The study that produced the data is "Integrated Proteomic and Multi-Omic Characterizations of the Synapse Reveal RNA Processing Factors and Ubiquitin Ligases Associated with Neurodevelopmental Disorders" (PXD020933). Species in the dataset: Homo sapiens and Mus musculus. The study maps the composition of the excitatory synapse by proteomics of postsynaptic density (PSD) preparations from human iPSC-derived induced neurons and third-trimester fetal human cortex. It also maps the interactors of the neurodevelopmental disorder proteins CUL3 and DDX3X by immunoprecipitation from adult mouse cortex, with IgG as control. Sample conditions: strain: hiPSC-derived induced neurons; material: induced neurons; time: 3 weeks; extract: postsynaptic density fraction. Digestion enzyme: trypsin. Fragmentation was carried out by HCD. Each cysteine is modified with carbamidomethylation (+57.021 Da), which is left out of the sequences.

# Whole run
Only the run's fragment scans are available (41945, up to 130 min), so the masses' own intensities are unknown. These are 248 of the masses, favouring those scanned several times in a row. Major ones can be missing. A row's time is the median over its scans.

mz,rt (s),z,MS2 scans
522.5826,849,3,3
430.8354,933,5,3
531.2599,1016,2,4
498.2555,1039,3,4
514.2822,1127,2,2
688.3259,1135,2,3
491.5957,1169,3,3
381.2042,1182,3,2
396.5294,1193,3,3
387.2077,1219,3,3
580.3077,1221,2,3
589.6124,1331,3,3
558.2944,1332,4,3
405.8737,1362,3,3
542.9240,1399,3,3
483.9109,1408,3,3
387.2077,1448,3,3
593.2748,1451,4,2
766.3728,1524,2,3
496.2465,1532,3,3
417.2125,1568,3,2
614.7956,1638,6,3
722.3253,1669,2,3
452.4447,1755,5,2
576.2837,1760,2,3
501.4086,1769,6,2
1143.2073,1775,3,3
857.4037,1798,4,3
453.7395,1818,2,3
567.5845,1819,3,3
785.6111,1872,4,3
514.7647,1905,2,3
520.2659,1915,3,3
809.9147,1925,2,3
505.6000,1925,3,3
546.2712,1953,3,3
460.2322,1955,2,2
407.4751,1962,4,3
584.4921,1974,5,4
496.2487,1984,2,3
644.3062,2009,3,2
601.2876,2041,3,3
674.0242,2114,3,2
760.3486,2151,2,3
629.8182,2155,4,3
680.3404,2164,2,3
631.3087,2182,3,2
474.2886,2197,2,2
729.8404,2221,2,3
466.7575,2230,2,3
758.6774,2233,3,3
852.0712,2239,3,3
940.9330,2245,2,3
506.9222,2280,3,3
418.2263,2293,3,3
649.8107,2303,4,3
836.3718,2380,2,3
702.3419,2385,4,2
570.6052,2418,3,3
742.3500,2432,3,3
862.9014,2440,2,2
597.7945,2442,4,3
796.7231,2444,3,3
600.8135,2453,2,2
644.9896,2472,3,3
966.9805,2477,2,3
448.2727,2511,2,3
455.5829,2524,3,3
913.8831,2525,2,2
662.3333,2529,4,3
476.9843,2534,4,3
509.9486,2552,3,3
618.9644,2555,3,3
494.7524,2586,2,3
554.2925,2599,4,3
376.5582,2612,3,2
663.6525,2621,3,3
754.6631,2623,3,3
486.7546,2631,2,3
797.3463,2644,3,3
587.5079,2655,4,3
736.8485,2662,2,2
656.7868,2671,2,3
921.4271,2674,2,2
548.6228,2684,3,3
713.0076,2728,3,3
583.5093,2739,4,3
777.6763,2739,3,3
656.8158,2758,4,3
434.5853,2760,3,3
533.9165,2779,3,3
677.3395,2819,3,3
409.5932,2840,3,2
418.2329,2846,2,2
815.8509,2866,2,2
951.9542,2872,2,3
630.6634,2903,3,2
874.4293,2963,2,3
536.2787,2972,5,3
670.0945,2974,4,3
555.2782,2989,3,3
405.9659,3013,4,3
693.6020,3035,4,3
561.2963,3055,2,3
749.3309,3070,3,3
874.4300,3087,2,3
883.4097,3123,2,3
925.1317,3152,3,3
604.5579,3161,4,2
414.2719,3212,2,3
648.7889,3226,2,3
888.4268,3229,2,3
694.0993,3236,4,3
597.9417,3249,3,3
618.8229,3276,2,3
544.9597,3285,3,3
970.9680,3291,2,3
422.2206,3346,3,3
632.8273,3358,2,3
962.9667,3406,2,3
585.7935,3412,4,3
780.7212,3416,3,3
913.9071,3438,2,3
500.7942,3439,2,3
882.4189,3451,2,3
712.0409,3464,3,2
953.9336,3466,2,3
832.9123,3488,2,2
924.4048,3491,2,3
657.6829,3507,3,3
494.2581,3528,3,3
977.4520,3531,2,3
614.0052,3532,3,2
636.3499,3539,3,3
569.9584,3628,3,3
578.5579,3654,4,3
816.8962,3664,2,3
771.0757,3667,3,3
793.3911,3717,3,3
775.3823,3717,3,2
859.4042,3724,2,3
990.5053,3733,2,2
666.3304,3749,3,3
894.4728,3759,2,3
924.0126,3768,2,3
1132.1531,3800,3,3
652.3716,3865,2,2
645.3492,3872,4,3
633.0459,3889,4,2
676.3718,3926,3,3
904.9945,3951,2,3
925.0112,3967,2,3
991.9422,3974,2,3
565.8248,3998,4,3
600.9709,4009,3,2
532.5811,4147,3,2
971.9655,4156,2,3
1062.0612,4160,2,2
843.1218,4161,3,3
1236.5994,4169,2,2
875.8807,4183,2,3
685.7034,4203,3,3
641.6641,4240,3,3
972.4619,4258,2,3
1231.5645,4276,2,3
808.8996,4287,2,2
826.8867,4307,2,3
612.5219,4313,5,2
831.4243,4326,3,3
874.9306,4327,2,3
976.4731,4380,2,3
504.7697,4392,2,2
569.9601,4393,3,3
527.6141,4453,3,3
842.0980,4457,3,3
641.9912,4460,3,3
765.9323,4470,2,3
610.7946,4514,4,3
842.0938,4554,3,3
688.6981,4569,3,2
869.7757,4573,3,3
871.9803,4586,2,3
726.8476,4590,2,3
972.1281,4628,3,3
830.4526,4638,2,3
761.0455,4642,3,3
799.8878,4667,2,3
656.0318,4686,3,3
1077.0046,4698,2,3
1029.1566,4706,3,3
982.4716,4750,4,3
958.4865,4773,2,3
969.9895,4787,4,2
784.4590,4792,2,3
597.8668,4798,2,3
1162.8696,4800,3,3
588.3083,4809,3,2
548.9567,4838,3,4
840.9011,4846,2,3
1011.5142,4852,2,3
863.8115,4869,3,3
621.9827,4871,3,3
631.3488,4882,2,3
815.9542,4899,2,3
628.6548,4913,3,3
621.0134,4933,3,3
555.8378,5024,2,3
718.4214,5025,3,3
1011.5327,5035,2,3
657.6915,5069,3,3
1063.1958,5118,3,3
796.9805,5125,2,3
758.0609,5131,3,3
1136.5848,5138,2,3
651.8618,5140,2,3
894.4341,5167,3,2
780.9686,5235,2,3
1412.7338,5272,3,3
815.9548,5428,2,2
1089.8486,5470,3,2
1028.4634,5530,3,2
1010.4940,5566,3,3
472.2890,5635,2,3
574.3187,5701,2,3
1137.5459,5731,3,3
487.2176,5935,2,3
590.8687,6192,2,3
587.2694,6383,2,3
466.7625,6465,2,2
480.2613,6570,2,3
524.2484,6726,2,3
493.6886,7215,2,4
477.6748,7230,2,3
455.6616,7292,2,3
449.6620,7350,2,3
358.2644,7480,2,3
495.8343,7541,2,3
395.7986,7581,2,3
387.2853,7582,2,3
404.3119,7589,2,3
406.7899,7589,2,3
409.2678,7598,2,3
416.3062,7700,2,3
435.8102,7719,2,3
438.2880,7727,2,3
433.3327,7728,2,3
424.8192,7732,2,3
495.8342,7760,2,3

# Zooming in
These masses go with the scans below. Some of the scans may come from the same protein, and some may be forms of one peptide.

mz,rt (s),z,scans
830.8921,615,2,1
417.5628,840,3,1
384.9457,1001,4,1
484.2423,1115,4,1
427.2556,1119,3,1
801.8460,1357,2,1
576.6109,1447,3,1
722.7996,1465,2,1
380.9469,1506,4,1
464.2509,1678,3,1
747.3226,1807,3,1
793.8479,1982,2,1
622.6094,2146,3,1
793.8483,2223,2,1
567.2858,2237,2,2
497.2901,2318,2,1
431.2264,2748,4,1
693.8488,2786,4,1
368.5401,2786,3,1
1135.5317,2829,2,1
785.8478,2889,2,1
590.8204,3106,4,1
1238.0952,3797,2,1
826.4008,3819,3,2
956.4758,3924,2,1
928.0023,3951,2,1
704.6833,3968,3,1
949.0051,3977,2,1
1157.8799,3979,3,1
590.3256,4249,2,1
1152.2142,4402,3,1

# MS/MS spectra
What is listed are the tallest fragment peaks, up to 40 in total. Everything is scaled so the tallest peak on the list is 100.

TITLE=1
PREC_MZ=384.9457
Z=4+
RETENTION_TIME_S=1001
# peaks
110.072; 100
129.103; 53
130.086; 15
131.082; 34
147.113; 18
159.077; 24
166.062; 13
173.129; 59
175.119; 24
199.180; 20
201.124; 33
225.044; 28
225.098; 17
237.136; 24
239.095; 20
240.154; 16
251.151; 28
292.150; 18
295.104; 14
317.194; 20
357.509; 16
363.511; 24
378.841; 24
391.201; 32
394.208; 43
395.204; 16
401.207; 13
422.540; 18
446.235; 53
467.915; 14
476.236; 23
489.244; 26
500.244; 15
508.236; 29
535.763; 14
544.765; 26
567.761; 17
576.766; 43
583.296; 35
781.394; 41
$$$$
Peptide call: ASLLHSM[Oxidation]PTHSSPR, probability 0.99
Ion assignments:
110.07: imm. H
131.08: a2
159.08: b2
173.13: internal SL-CO
175.12: y1
201.12: internal SL
225.10: internal HS
251.15: internal LH
292.15: y5++
391.20: y7++
422.54: b12+++
446.24: y4
476.24: y9-CH4SO++
489.24: y13+++
508.24: y9++
544.77: y10-CH4SO++
567.76: y10-H2O++
576.77: y10++
583.30: y5
781.39: y7

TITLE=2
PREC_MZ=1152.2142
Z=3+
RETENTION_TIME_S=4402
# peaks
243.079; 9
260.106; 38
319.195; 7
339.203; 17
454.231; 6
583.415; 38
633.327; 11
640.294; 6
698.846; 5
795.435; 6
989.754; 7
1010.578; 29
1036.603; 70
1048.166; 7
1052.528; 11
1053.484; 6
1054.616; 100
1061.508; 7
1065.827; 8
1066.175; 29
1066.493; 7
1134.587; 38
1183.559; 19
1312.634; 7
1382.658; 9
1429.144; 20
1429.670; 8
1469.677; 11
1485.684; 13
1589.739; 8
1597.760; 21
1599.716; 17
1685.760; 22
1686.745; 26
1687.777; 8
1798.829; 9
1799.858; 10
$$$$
Peptide call: VCPQIDADNATDNKIISESAQMNEFETLTAK selected as M+1, probability 0.40; or VCPQIDADNATDN[Deamidated]KIISESAQMNEFETLTAK, probability 0.25; or VCPQIDADN[Deamidated]ATDNKIISESAQMNEFETLTAK, probability 0.25
A deamidated peptide is hard to tell from a heavier isotope of the unmodified one.
Ion assignments (top candidate):
260.11: b2
319.20: y3
339.20: internal PQI
640.29: internal PQIDAD
1052.53: y9
1183.56: y10
1382.66: y12
1469.68: y13
1597.76: y29++
1685.76: y15
1798.83: y16

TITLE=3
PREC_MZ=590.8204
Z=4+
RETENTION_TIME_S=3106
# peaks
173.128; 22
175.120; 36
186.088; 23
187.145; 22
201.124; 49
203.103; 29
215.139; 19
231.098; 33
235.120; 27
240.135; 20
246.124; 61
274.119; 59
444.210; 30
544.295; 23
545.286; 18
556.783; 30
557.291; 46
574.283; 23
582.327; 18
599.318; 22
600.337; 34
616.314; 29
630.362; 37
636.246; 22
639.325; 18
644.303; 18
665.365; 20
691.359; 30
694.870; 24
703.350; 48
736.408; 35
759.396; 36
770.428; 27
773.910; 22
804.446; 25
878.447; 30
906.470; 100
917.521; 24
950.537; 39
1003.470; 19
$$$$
Peptide call: LKQTEITSATQNQLLFHM[Oxidation]LK, probability 0.90
Ion assignments:
544.30: y4
582.33: b5-H2O
600.34: b5
691.36: y5
694.87: y11++
773.91: y13++
804.45: y6
917.52: y7

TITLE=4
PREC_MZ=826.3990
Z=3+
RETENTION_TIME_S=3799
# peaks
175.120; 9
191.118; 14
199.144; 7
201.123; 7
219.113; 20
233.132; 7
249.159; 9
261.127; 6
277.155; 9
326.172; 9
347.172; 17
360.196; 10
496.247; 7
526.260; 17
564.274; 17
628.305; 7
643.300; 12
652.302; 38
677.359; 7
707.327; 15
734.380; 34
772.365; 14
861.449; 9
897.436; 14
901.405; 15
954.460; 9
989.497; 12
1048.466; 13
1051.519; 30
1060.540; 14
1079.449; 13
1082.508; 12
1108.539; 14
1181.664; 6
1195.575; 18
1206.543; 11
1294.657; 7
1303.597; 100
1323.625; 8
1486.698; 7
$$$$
Peptide call: STGALYAPEVYGASGPGYGISQSSR selected as M+2, probability 0.90
Ion assignments:
175.12: y1
326.17: internal PEV
526.26: y10++
564.27: y5
677.36: y6
734.38: y7
897.44: y8
954.46: y9
989.50: b10
1051.52: y10
1108.54: y11
1195.58: y12
1323.63: y14
1486.70: y15

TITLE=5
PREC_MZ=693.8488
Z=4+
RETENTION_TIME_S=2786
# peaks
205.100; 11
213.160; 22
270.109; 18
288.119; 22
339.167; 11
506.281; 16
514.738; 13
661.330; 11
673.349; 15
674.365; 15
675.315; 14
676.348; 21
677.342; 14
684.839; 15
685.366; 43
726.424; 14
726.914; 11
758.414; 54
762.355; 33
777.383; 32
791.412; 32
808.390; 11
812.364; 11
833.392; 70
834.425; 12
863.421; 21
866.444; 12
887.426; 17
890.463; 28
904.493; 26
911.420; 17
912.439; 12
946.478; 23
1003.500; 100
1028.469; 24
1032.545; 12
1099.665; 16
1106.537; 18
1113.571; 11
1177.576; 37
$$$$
Peptide call: TMIVHDDVESEPAM[Oxidation]TPSKEGTLIVR selected as M+1, probability 0.70; or another sequence or form, probability 0.30
Ion assignments:
205.10: a2
270.11: internal EGT-H2O
288.12: internal EGT
674.37: y12++
758.41: y14++
812.36: b7
833.39: b23+++
866.44: y16++
911.42: b8
1099.67: y10

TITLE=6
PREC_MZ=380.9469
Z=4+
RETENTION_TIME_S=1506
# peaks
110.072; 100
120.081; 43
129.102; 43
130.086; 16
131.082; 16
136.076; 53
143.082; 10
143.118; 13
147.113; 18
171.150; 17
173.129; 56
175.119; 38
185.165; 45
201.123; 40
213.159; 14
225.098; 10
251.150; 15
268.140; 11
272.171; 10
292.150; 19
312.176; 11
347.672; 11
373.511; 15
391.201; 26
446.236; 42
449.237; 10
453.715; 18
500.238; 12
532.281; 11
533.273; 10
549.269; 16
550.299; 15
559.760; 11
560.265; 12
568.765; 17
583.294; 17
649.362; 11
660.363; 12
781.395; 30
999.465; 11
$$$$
Compared with scan 1, this peptide measures about 16.00 Da lighter. The peaks in common include scan 1's y1, y4, y5, y5++, y7 and y7++. Moved by the same mass, divided by the ion's charge: that scan's y9++ to 500.24, y10++ to 568.77.
Peptide call: ASLLHSMPTHSSPR, probability 0.99
Ion assignments:
110.07: imm. H
131.08: a2
175.12: y1
272.17: y2
292.15: y5++
391.20: y7++
446.24: y4
500.24: y9++
559.76: y10-H2O++
560.27: y10-H2O++ isotope
568.77: y10++
583.29: y5
781.40: y7
999.47: y9

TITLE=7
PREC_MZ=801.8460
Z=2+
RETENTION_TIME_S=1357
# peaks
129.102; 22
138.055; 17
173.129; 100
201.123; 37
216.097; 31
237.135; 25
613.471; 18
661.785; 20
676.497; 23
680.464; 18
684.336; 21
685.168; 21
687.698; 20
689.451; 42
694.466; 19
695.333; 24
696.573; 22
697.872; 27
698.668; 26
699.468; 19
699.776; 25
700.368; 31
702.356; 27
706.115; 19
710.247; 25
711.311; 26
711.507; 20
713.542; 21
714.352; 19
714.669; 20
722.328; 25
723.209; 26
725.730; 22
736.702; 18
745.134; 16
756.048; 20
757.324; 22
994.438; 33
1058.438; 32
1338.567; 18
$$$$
Peptide call: TVNTESEM[Oxidation]M[Oxidation]QCLK, probability 0.90
Ion assignments:
129.10: y1-H2O
173.13: a2
201.12: b2
695.33: y5
994.44: y8-CH4SO
1058.44: y8
1338.57: y11-CH4SO

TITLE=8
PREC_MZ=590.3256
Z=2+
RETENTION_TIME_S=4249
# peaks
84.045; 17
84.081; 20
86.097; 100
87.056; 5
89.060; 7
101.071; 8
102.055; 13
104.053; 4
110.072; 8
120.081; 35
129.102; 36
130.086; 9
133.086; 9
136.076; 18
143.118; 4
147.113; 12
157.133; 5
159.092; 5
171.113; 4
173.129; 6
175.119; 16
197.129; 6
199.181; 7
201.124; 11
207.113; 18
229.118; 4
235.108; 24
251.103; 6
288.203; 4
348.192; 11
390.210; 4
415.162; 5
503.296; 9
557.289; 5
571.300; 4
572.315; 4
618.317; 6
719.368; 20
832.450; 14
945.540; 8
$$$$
Peptide call: SFLLTDLASGR, probability 0.99
Ion assignments:
86.10: imm. L/I
120.08: imm. F
175.12: y1
201.12: internal DL-CO
207.11: a2
229.12: internal DL
235.11: b2
348.19: b3
390.21: y4
503.30: y5
618.32: y6
719.37: y7
832.45: y8
945.54: y9

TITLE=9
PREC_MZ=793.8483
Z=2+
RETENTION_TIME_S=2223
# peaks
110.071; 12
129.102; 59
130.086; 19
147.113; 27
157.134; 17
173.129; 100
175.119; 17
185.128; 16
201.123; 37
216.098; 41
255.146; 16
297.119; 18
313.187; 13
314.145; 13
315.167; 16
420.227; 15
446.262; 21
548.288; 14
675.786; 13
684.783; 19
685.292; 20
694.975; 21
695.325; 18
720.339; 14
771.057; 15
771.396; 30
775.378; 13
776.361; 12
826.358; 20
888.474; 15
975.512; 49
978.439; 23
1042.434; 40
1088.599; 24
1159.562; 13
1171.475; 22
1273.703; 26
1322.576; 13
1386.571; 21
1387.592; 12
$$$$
Compared with scan 7, this peptide measures about 16.00 Da lighter. The peaks in common include scan 7's b2 and y5. Shifted by that mass: scan 7's y8 to 1042.43.
Peptide call: TVNTESEMM[Oxidation]QCLK, probability 0.90; or TVNTESEM[Oxidation]MQCLK, probability 0.05
Localization is not certain.
Ion assignments (top candidate):
129.10: y1-H2O
130.09: y1-NH3
147.11: y1
173.13: a2
201.12: b2
315.17: b3
420.23: y3
548.29: y4
684.78: y11-H2O++
695.33: y5
826.36: y6
978.44: y8-CH4SO
1042.43: y8
1171.48: y9
1322.58: y11-CH4SO
1386.57: y11
Another precursor seems to contribute: ALQGQISSQQVAVEK/2 at m/z 793.43, with b2 185.13, b3 313.19, y4 446.26, y8 888.47, y9 975.51, y10 1088.60

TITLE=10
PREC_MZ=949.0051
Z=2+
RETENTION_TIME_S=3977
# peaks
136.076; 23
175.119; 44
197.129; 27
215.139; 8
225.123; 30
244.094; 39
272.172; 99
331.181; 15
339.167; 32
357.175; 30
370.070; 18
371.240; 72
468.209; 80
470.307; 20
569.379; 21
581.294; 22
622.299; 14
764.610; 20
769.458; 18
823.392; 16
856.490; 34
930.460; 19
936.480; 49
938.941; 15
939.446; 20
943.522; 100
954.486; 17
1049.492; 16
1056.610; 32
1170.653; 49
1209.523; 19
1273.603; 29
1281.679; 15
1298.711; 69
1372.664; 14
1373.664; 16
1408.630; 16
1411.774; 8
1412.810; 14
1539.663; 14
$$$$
Peptide call: [Acetyl]-TVNELQNLSSAEVVVPR, probability 0.55; or another sequence or form, probability 0.45
Ion assignments:
175.12: y1
197.13: internal VP
215.14: a2
225.12: b2-H2O
244.09: internal NE
272.17: y2
339.17: b3-H2O
357.18: b3
371.24: y3
468.21: b4-H2O
470.31: y4
569.38: y5
581.29: b5-H2O
769.46: y7
823.39: b7-H2O
856.49: y8
936.48: b8-H2O
943.52: y9
954.49: b8
1056.61: y10
1170.65: y11
1281.68: y12-NH3
1298.71: y12
1411.77: y13

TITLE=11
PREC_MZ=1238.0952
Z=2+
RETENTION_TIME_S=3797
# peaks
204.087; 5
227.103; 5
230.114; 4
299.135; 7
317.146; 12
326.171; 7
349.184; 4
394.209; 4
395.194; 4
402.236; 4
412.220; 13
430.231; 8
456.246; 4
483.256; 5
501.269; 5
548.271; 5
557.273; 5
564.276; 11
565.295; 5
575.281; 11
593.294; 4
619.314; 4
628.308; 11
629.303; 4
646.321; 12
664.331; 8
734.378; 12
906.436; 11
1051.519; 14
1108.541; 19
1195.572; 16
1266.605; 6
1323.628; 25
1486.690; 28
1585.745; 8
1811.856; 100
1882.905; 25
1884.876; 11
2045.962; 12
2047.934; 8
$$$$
Peptide call: STGALYAPEVYGASGPGYGISQSSR, probability 0.99
Ion assignments:
227.10: internal PE
230.11: internal TGA
299.14: b4-H2O
317.15: b4
326.17: internal PEV
349.18: y3
402.24: a5
412.22: b5-H2O
430.23: b5
564.28: y5
565.30: a6
575.28: b6-H2O
593.29: b6
646.32: b7-H2O
664.33: b7
734.38: y7
906.44: y18++
1051.52: y10
1108.54: y11
1195.57: y12
1266.61: y13
1323.63: y14
1486.69: y15
1811.86: y18
1882.91: y19
2045.96: y20

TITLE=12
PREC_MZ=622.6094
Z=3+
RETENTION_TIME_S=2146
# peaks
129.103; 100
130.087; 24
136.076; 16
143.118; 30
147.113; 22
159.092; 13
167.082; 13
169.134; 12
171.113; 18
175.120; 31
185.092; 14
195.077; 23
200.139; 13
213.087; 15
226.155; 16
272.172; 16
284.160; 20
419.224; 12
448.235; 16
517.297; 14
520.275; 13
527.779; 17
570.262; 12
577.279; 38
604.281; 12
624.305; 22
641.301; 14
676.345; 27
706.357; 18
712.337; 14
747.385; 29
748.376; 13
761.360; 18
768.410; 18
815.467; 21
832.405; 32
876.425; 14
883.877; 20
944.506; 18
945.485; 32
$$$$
Peptide call: VGCDREDSAEAVECLR, probability 0.90
Ion assignments:
129.10: a2
175.12: y1
448.24: y3
577.28: y4
676.35: y5
747.39: y6
876.43: y7
883.88: y15++

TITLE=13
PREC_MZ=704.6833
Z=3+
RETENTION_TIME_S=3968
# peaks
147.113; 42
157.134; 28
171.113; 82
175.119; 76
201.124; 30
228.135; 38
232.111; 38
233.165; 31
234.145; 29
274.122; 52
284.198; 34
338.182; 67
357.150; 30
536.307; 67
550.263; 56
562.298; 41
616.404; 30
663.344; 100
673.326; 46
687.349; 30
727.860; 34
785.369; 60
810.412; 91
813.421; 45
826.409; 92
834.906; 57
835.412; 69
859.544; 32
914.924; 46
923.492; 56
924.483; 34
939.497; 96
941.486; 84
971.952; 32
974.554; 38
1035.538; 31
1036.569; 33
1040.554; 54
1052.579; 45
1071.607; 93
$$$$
Peptide call: AVLCVDSTDDLLFTGSKDR, probability 0.99
Ion assignments:
171.11: b2
175.12: y1
284.20: b3
562.30: y5
663.34: y6
727.86: y13++
785.37: y14++
810.41: y7
834.91: y15++
835.41: y15++ isotope
914.92: y16++
923.49: y8
1036.57: y9
Another precursor seems to contribute: LNTLAHYQVPDGSVVALVSK/3 at m/z 704.39, with y1 147.11, b2 228.14, y2 234.15, y6 616.40, b7 813.42, b8 941.49, y10 974.55, b9 1040.55, y11 1071.61

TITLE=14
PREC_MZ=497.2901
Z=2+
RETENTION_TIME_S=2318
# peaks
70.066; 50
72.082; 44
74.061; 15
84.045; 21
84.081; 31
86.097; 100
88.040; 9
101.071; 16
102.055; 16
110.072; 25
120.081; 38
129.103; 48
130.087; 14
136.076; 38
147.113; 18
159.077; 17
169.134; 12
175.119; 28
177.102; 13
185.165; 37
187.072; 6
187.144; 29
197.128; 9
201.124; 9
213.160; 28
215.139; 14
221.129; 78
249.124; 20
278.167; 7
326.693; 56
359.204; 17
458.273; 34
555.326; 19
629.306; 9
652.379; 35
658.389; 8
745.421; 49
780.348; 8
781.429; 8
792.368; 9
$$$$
Peptide call: VLEPPVPSR, probability 0.99
Ion assignments:
70.07: imm. P
72.08: imm. V
84.05: imm. E-H2O
86.10: imm. L/I
102.06: imm. E
169.13: internal PV-CO
175.12: y1
185.17: a2
197.13: internal PV
213.16: b2
221.13: y4-NH3++
278.17: y5++
326.69: y6++
359.20: y3
458.27: y4
555.33: y5
652.38: y6
781.43: y7

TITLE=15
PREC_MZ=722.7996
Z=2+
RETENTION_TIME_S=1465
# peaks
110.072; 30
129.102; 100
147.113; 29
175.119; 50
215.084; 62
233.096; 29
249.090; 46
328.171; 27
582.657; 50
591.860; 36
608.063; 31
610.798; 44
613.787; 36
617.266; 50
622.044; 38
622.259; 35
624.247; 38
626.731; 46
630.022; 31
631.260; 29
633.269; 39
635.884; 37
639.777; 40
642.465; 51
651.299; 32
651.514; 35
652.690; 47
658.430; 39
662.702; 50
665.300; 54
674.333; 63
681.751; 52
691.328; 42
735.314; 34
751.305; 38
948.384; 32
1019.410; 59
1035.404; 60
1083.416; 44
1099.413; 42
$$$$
Peptide call: MTISNM[Oxidation]EADM[Oxidation]NR, probability 0.90
Ion assignments:
175.12: y1
215.08: b2-H2O
233.10: b2
328.17: b3-H2O
622.26: y5
751.31: y6
948.38: y8-CH4SO
1099.41: y9

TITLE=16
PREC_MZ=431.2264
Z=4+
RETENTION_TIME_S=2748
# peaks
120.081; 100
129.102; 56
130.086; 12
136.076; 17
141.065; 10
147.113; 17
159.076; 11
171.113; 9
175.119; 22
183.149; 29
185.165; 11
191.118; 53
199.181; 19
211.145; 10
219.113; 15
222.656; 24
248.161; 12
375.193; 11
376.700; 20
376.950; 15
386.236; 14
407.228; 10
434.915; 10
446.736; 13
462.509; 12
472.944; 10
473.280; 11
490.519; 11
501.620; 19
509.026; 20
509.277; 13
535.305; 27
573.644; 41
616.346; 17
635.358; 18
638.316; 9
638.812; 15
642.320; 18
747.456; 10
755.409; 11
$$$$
Peptide call: AFPLQCIHIAEGHTK, probability 0.90
Ion assignments:
120.08: imm. F
129.10: y1-H2O
130.09: y1-NH3
147.11: y1
191.12: a2
219.11: b2
248.16: y2
376.70: y13++++
376.95: y13++++ isotope
446.74: y8++
638.32: y11-H2O++
638.81: y11-NH3++
642.32: y6
755.41: y7

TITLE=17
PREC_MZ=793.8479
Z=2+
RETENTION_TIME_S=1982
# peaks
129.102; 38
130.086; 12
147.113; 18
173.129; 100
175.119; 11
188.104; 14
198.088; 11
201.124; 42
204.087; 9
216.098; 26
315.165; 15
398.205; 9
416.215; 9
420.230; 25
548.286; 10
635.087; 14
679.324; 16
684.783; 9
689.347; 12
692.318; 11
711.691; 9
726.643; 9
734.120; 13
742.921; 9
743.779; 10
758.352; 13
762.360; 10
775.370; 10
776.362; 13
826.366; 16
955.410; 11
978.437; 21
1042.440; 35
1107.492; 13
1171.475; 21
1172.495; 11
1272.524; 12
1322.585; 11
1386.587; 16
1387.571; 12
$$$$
The same precursor as scan 9, but 4 min earlier. A modification may sit on another residue here, which would move the fragments between the two sites. Recurring here: scan 9's b3, y1, y3, y4, y6, y8, y9 and y11.
Peptide call: TVNTESEM[Oxidation]MQCLK, probability 0.90; or TVNTESEMM[Oxidation]QCLK, probability 0.05
Localization is not certain.
Ion assignments (top candidate):
129.10: y1-H2O
130.09: y1-NH3
147.11: y1
173.13: a2
188.10: internal NT-CO
198.09: internal NT-H2O
201.12: b2
216.10: internal NT
315.17: b3
398.21: b4-H2O
416.22: b4
420.23: y3
548.29: y4
679.32: y5
684.78: y11-H2O++
762.36: y6-CH4SO
826.37: y6
955.41: y7
978.44: y8-CH4SO
1042.44: y8
1171.48: y9
1272.52: y10
1386.59: y11

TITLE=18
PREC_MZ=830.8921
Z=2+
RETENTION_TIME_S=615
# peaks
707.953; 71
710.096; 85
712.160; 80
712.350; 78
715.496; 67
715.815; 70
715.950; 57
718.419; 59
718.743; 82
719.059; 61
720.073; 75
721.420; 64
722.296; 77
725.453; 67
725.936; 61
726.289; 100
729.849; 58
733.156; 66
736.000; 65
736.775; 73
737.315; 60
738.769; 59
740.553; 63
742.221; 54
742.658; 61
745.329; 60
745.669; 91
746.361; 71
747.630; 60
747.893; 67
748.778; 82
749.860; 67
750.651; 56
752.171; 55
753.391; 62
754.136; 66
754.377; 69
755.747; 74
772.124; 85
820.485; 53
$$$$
Peptide call: unassigned

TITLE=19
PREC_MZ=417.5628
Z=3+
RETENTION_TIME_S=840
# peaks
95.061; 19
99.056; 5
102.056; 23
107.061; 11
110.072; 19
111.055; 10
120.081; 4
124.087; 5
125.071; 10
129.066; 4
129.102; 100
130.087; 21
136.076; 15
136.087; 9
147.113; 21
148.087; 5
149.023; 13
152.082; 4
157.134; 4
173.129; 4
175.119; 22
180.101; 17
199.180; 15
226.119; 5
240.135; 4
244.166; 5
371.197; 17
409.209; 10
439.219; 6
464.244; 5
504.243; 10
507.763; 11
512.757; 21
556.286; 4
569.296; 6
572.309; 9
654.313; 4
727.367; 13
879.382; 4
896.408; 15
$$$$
Peptide call: LLKNQSQYEK, probability 0.99
Ion assignments:
102.06: imm. E
129.10: y1-H2O
130.09: y1-NH3
136.08: imm. Y
147.11: y1
199.18: a2
439.22: y3
504.24: y8-NH3++
512.76: y8++
569.30: y9++
654.31: y5
879.38: y7-NH3
896.41: y7

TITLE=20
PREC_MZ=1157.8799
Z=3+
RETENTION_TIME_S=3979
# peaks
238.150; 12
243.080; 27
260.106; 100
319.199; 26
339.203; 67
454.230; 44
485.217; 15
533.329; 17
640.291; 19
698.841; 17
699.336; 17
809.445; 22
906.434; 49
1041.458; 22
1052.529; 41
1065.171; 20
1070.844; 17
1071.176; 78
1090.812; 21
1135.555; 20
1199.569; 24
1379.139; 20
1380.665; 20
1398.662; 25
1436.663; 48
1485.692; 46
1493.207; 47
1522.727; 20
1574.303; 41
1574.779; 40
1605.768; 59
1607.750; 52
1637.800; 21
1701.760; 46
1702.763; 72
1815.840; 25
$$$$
Peptide call: VCPQIDADNATDNKIISESAQM[Oxidation]NEFETLTAK selected as M+2, probability 0.90
Ion assignments:
260.11: b2
319.20: y3
339.20: internal PQI
454.23: internal PQID
485.22: b4
533.33: y5
640.29: internal PQIDAD
809.45: y7
1052.53: y9
1070.84: y29+++
1071.18: y29+++ isotope
1199.57: y10
1379.14: y25++
1380.67: y12-H2O
1398.66: y12
1436.66: y26++
1485.69: y13
1493.21: y27++
1605.77: y29++
1701.76: y15
1702.76: y15 isotope

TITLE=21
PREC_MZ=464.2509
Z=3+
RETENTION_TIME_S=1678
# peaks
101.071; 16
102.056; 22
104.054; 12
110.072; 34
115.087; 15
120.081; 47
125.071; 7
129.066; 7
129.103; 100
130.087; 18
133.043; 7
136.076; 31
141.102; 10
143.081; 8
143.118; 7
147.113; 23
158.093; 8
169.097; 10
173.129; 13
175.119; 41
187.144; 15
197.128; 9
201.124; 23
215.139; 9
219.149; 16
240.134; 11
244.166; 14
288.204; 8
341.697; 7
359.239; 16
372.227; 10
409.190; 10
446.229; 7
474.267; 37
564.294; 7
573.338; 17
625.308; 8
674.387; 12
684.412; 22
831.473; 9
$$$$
Peptide call: IKAM[Oxidation]QETVDALR, probability 0.98
Ion assignments:
101.07: imm. Q
102.06: imm. E
104.05: imm. M
158.09: y1-NH3
175.12: y1
288.20: y2
359.24: y3
474.27: y4
573.34: y5
674.39: y6

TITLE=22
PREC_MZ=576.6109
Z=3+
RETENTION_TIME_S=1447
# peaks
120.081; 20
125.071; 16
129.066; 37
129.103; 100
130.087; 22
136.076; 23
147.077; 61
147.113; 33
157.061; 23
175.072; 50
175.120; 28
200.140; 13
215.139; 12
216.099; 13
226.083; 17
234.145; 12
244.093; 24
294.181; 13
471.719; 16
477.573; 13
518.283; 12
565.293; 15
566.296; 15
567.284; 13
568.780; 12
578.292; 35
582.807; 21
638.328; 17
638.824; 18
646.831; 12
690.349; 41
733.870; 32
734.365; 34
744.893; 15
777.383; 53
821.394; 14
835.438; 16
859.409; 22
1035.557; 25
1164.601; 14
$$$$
Peptide call: SSSSSQESLNRPFSSK, probability 0.99
Ion assignments:
120.08: imm. F
129.10: y1-H2O
130.09: y1-NH3
147.08: a2
147.11: y1
157.06: b2-H2O
175.07: b2
216.10: internal SQ
234.15: y2
244.09: b3-H2O
518.28: y9++
565.29: y5
582.81: y10++
638.33: y11-NH3++
638.82: y11-NH3++ isotope
646.83: y11++
690.35: y12++
733.87: y13++
734.37: y13++ isotope
777.38: y14++
835.44: y7
1035.56: y9
1164.60: y10

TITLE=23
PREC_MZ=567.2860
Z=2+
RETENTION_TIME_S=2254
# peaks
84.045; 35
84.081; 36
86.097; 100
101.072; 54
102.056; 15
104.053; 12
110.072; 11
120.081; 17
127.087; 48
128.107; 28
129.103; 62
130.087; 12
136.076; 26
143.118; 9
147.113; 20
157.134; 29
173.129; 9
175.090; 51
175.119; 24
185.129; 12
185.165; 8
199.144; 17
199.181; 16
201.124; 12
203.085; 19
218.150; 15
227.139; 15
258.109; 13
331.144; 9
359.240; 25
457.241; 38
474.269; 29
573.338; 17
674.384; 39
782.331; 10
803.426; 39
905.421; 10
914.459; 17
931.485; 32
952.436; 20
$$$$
Against scan 21, the neutral mass is about 257.17 Da lighter. Shared peaks include scan 21's y1, y3, y4, y5 and y6.
Peptide call: AMQETVDALR, probability 0.99
Ion assignments:
84.05: imm. E-H2O
86.10: imm. L/I
101.07: imm. Q
102.06: imm. E
104.05: imm. M
157.13: internal AL-CO
173.13: internal TV-CO
175.09: a2
175.12: y1
185.13: internal AL
201.12: internal TV
203.09: b2
258.11: internal QE
331.14: b3
359.24: y3
457.24: y4-NH3
474.27: y4
573.34: y5
674.38: y6
803.43: y7
914.46: y8-NH3
931.49: y8

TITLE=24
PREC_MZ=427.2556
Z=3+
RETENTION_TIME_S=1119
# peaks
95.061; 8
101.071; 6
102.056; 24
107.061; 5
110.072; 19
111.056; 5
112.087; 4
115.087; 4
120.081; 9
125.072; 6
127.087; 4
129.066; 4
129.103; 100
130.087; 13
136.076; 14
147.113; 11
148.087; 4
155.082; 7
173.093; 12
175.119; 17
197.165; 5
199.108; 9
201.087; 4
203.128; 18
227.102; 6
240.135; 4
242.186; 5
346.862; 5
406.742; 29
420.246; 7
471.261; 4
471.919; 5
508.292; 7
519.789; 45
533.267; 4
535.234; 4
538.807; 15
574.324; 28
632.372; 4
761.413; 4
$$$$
Peptide call: KIPEPSPVTRR, probability 0.90
Ion assignments:
102.06: imm. E
112.09: imm. R-NH3
175.12: y1
242.19: b2
346.86: y9+++
406.74: y7++
471.26: y8++
519.79: y9++

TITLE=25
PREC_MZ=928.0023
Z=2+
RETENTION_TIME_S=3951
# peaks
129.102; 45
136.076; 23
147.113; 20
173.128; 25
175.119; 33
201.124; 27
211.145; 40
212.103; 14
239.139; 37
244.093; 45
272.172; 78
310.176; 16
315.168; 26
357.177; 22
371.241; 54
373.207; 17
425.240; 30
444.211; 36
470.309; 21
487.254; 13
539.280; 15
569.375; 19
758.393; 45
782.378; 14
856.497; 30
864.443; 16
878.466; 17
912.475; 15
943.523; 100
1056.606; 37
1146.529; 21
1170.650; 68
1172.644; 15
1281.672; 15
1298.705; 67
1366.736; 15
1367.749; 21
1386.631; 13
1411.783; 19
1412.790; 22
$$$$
Peptide call: TVNELQNLSSAEVVVPR, probability 0.99
Ion assignments:
173.13: a2
175.12: y1
201.12: b2
244.09: internal NE
272.17: y2
315.17: b3
357.18: internal NEL
371.24: y3
444.21: b4
470.31: y4
539.28: b5-H2O
569.38: y5
856.50: y8
912.48: b8
943.52: y9
1056.61: y10
1170.65: y11
1281.67: y12-NH3
1298.71: y12
1411.78: y13
1412.79: y13 isotope

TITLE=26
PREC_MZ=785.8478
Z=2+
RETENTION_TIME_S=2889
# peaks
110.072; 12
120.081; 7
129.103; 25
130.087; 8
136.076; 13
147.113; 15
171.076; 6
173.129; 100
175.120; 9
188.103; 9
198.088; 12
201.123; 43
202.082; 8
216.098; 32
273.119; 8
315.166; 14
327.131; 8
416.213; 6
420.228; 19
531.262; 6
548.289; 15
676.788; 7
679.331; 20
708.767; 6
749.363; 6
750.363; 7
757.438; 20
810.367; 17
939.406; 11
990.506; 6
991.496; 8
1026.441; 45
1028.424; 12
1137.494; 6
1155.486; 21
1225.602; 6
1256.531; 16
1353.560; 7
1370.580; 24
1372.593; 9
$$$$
Compared with scan 17, this peptide measures about 16.00 Da lighter. Shared peaks include scan 17's b2, b3, b4, y1, y3, y4 and y5. Moved by the same mass: that scan's y6 to 810.37, y7 to 939.41, y8 to 1026.44, y9 to 1155.49, y10 to 1256.53.
Peptide call: TVNTESEMMQCLK, probability 0.99
Ion assignments:
129.10: y1-H2O
130.09: y1-NH3
147.11: y1
173.13: a2
188.10: internal NT-CO
198.09: internal NT-H2O
201.12: b2
216.10: internal NT
315.17: b3
416.21: b4
420.23: y3
531.26: y4-NH3
548.29: y4
676.79: y11-H2O++
679.33: y5
810.37: y6
939.41: y7
1026.44: y8
1155.49: y9
1256.53: y10
1353.56: y11-NH3
1370.58: y11

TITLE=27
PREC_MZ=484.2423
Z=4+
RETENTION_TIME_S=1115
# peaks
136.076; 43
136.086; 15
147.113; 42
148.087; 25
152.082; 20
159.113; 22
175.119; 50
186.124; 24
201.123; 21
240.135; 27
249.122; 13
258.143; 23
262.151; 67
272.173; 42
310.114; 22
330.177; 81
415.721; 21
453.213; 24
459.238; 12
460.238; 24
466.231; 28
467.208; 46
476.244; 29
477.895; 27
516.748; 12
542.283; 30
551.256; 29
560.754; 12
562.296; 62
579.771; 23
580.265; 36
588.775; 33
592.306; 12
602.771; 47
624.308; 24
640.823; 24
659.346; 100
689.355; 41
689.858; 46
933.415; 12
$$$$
Peptide call: DGHPRDPSAVSGVPGKDSR, probability 0.90
Ion assignments:
175.12: y1
186.12: internal GK
240.14: internal SAV-H2O
258.14: internal SAV
262.15: y2
310.11: b3
330.18: y6++
467.21: b9++
516.75: b10++
542.28: y16+++
551.26: b11-H2O++
562.30: y5
579.77: b12-H2O++
580.27: b12-NH3++
588.78: b12++
624.31: internal PRDPSA
659.35: y6
933.42: b9

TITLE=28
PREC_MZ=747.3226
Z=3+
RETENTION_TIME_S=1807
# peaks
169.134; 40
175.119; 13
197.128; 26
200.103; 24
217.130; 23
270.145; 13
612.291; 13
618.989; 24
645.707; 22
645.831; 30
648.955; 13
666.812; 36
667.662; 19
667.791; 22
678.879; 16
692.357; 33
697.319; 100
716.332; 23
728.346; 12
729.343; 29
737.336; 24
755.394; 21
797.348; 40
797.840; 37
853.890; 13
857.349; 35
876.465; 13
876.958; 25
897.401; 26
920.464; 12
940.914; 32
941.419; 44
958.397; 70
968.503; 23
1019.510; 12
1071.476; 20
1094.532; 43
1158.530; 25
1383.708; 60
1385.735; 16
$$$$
Peptide call: GAACSSLSSSSSSITCPQCHR, probability 0.99
Ion assignments:
175.12: y1
200.10: b3
697.32: y5
797.35: y14++
853.89: y15++
857.35: y6
897.40: y16++
940.91: y17++
941.42: y17++ isotope
958.40: y7
1071.48: y8
1158.53: y9

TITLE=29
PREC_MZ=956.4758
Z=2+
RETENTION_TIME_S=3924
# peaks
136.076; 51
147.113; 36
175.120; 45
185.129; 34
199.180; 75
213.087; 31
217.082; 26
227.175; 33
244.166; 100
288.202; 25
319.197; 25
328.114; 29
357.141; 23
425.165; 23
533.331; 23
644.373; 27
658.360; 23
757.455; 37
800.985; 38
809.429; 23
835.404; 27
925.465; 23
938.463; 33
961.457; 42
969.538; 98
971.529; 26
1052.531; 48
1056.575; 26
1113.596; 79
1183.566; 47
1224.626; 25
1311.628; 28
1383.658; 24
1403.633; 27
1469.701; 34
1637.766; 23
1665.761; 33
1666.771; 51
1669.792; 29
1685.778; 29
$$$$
Peptide call: IISESAQMNEFETLTAK, probability 0.99
Ion assignments:
147.11: y1
199.18: a2
227.18: b2
319.20: y3
533.33: y5
644.37: y6-H2O
809.43: y7
1052.53: y9
1183.57: y10
1311.63: y11
1469.70: y13
1685.78: y15
Another precursor seems to contribute: ALQAGQLENQAAPDDTQGSPDLGAVELR/3 at m/z 955.47, with y1 175.12, b2 185.13, y2 288.20, y7 757.46, y9 969.54, y10 1056.58, y11 1113.60

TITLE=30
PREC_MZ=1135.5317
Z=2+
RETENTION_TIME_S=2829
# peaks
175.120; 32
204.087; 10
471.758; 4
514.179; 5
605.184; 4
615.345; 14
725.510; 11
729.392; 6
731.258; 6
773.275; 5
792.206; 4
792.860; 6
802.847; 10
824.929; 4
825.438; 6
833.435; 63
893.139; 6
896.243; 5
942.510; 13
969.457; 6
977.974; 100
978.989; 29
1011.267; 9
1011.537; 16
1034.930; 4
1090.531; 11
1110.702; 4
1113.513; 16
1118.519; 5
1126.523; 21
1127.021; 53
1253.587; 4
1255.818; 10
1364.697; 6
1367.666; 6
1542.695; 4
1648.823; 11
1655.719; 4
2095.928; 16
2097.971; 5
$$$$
Peptide call: [Acetyl]-ASDCEPALNQAEGRNPTLER, probability 0.90
Ion assignments:
175.12: y1
605.18: b5
615.35: y5
729.39: y6
773.28: b7
824.93: y15-NH3++
825.44: y15-NH3++ isotope
833.44: y15++
942.51: y8
969.46: y17-NH3++
977.97: y17++
1126.52: precursor-H2O++
1127.02: precursor-NH3++
1367.67: y12-NH3
1648.82: y15-NH3
1655.72: b15
2095.93: b19

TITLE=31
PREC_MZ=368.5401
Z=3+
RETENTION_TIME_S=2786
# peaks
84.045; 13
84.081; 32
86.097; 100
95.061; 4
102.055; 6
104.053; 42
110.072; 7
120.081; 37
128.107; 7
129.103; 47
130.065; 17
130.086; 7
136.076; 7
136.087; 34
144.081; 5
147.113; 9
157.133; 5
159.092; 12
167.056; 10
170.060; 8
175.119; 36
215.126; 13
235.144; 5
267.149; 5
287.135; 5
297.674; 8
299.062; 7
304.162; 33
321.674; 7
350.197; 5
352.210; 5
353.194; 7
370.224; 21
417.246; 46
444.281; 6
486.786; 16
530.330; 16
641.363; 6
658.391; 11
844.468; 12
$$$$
Peptide call: MKWQLLER, probability 0.99
Ion assignments:
84.05: imm. E-H2O
84.08: imm. K-NH3
86.10: imm. L/I
102.06: imm. E
104.05: imm. M
159.09: imm. W
175.12: y1
287.14: y2-NH3
304.16: y2
417.25: y3
486.79: y7++
530.33: y4
641.36: y5-NH3
658.39: y5
844.47: y6

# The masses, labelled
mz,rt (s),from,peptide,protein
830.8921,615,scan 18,no label,-
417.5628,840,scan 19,LLKNQSQYEK,KIF21A
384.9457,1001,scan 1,ASLLHSM[Oxidation]PTHSSPR,CLASP2
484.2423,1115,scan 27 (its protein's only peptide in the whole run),DGHPRDPSAVSGVPGKDSR,RAPGEF1 (rests on one peptide)
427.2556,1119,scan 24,KIPEPSPVTRR,KIF21A
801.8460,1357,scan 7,TVNTESEM[Oxidation]M[Oxidation]QCLK,KIF21A
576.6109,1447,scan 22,SSSSSQESLNRPFSSK,CLASP2
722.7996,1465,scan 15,MTISNM[Oxidation]EADM[Oxidation]NR,KIF21A
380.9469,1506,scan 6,ASLLHSMPTHSSPR,CLASP2
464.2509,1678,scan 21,IKAM[Oxidation]QETVDALR,KIF21A
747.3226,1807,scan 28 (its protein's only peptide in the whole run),GAACSSLSSSSSSITCPQCHR,TRIM67 (rests on one peptide)
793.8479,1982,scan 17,TVNTESEM[Oxidation]MQCLK (site uncertain),KIF21A
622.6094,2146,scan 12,VGCDREDSAEAVECLR,NLGN2
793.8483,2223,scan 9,TVNTESEMM[Oxidation]QCLK (site uncertain),KIF21A
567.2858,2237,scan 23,AMQETVDALR,KIF21A
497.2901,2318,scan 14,VLEPPVPSR,MAP4K4
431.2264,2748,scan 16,AFPLQCIHIAEGHTK,KIF21A
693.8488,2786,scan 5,TMIVHDDVESEPAM[Oxidation]TPSKEGTLIVR selected as M+1 (uncertain),"MAP4K4, if the peptide is right"
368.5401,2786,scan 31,MKWQLLER,KIF21A
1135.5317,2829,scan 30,[Acetyl]-ASDCEPALNQAEGRNPTLER,NCDN
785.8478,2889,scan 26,TVNTESEMMQCLK,KIF21A
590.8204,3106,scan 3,LKQTEITSATQNQLLFHM[Oxidation]LK,KIF21A
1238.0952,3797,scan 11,STGALYAPEVYGASGPGYGISQSSR,CLASP2
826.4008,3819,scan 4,STGALYAPEVYGASGPGYGISQSSR selected as M+2,CLASP2
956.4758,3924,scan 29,IISESAQMNEFETLTAK,KIF21A
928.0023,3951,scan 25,TVNELQNLSSAEVVVPR,IGF2BP3
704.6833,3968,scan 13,AVLCVDSTDDLLFTGSKDR,KIF21A
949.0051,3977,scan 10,[Acetyl]-TVNELQNLSSAEVVVPR (uncertain),"IGF2BP3, if the peptide is right"
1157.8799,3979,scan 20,VCPQIDADNATDNKIISESAQM[Oxidation]NEFETLTAK selected as M+2,KIF21A
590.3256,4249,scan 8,SFLLTDLASGR,LRFN3
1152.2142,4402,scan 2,VCPQIDADNATDNKIISESAQMNEFETLTAK selected as M+1 (uncertain),KIF21A

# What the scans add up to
- Scans 1, 4, 6, 11 and 22: 3 peptides of CLIP-associating protein 2 (CLASP2, O75122). These scans cover residues 323-338, 557-581 and 1002-1015 of its 1294 residues.
- Scans 2, 3, 7, 9, 13, 15, 16, 17, 19, 20, 21, 23, 24, 26, 29 and 31: 12 peptides of Kinesin-like protein KIF21A (KIF21A, Q7Z4S6). These scans cover residues 194-206, 239-269, 439-450, 745-754, 921-928, 938-949, 1069-1088, 1234-1244 and 1334-1367 of its 1674 residues.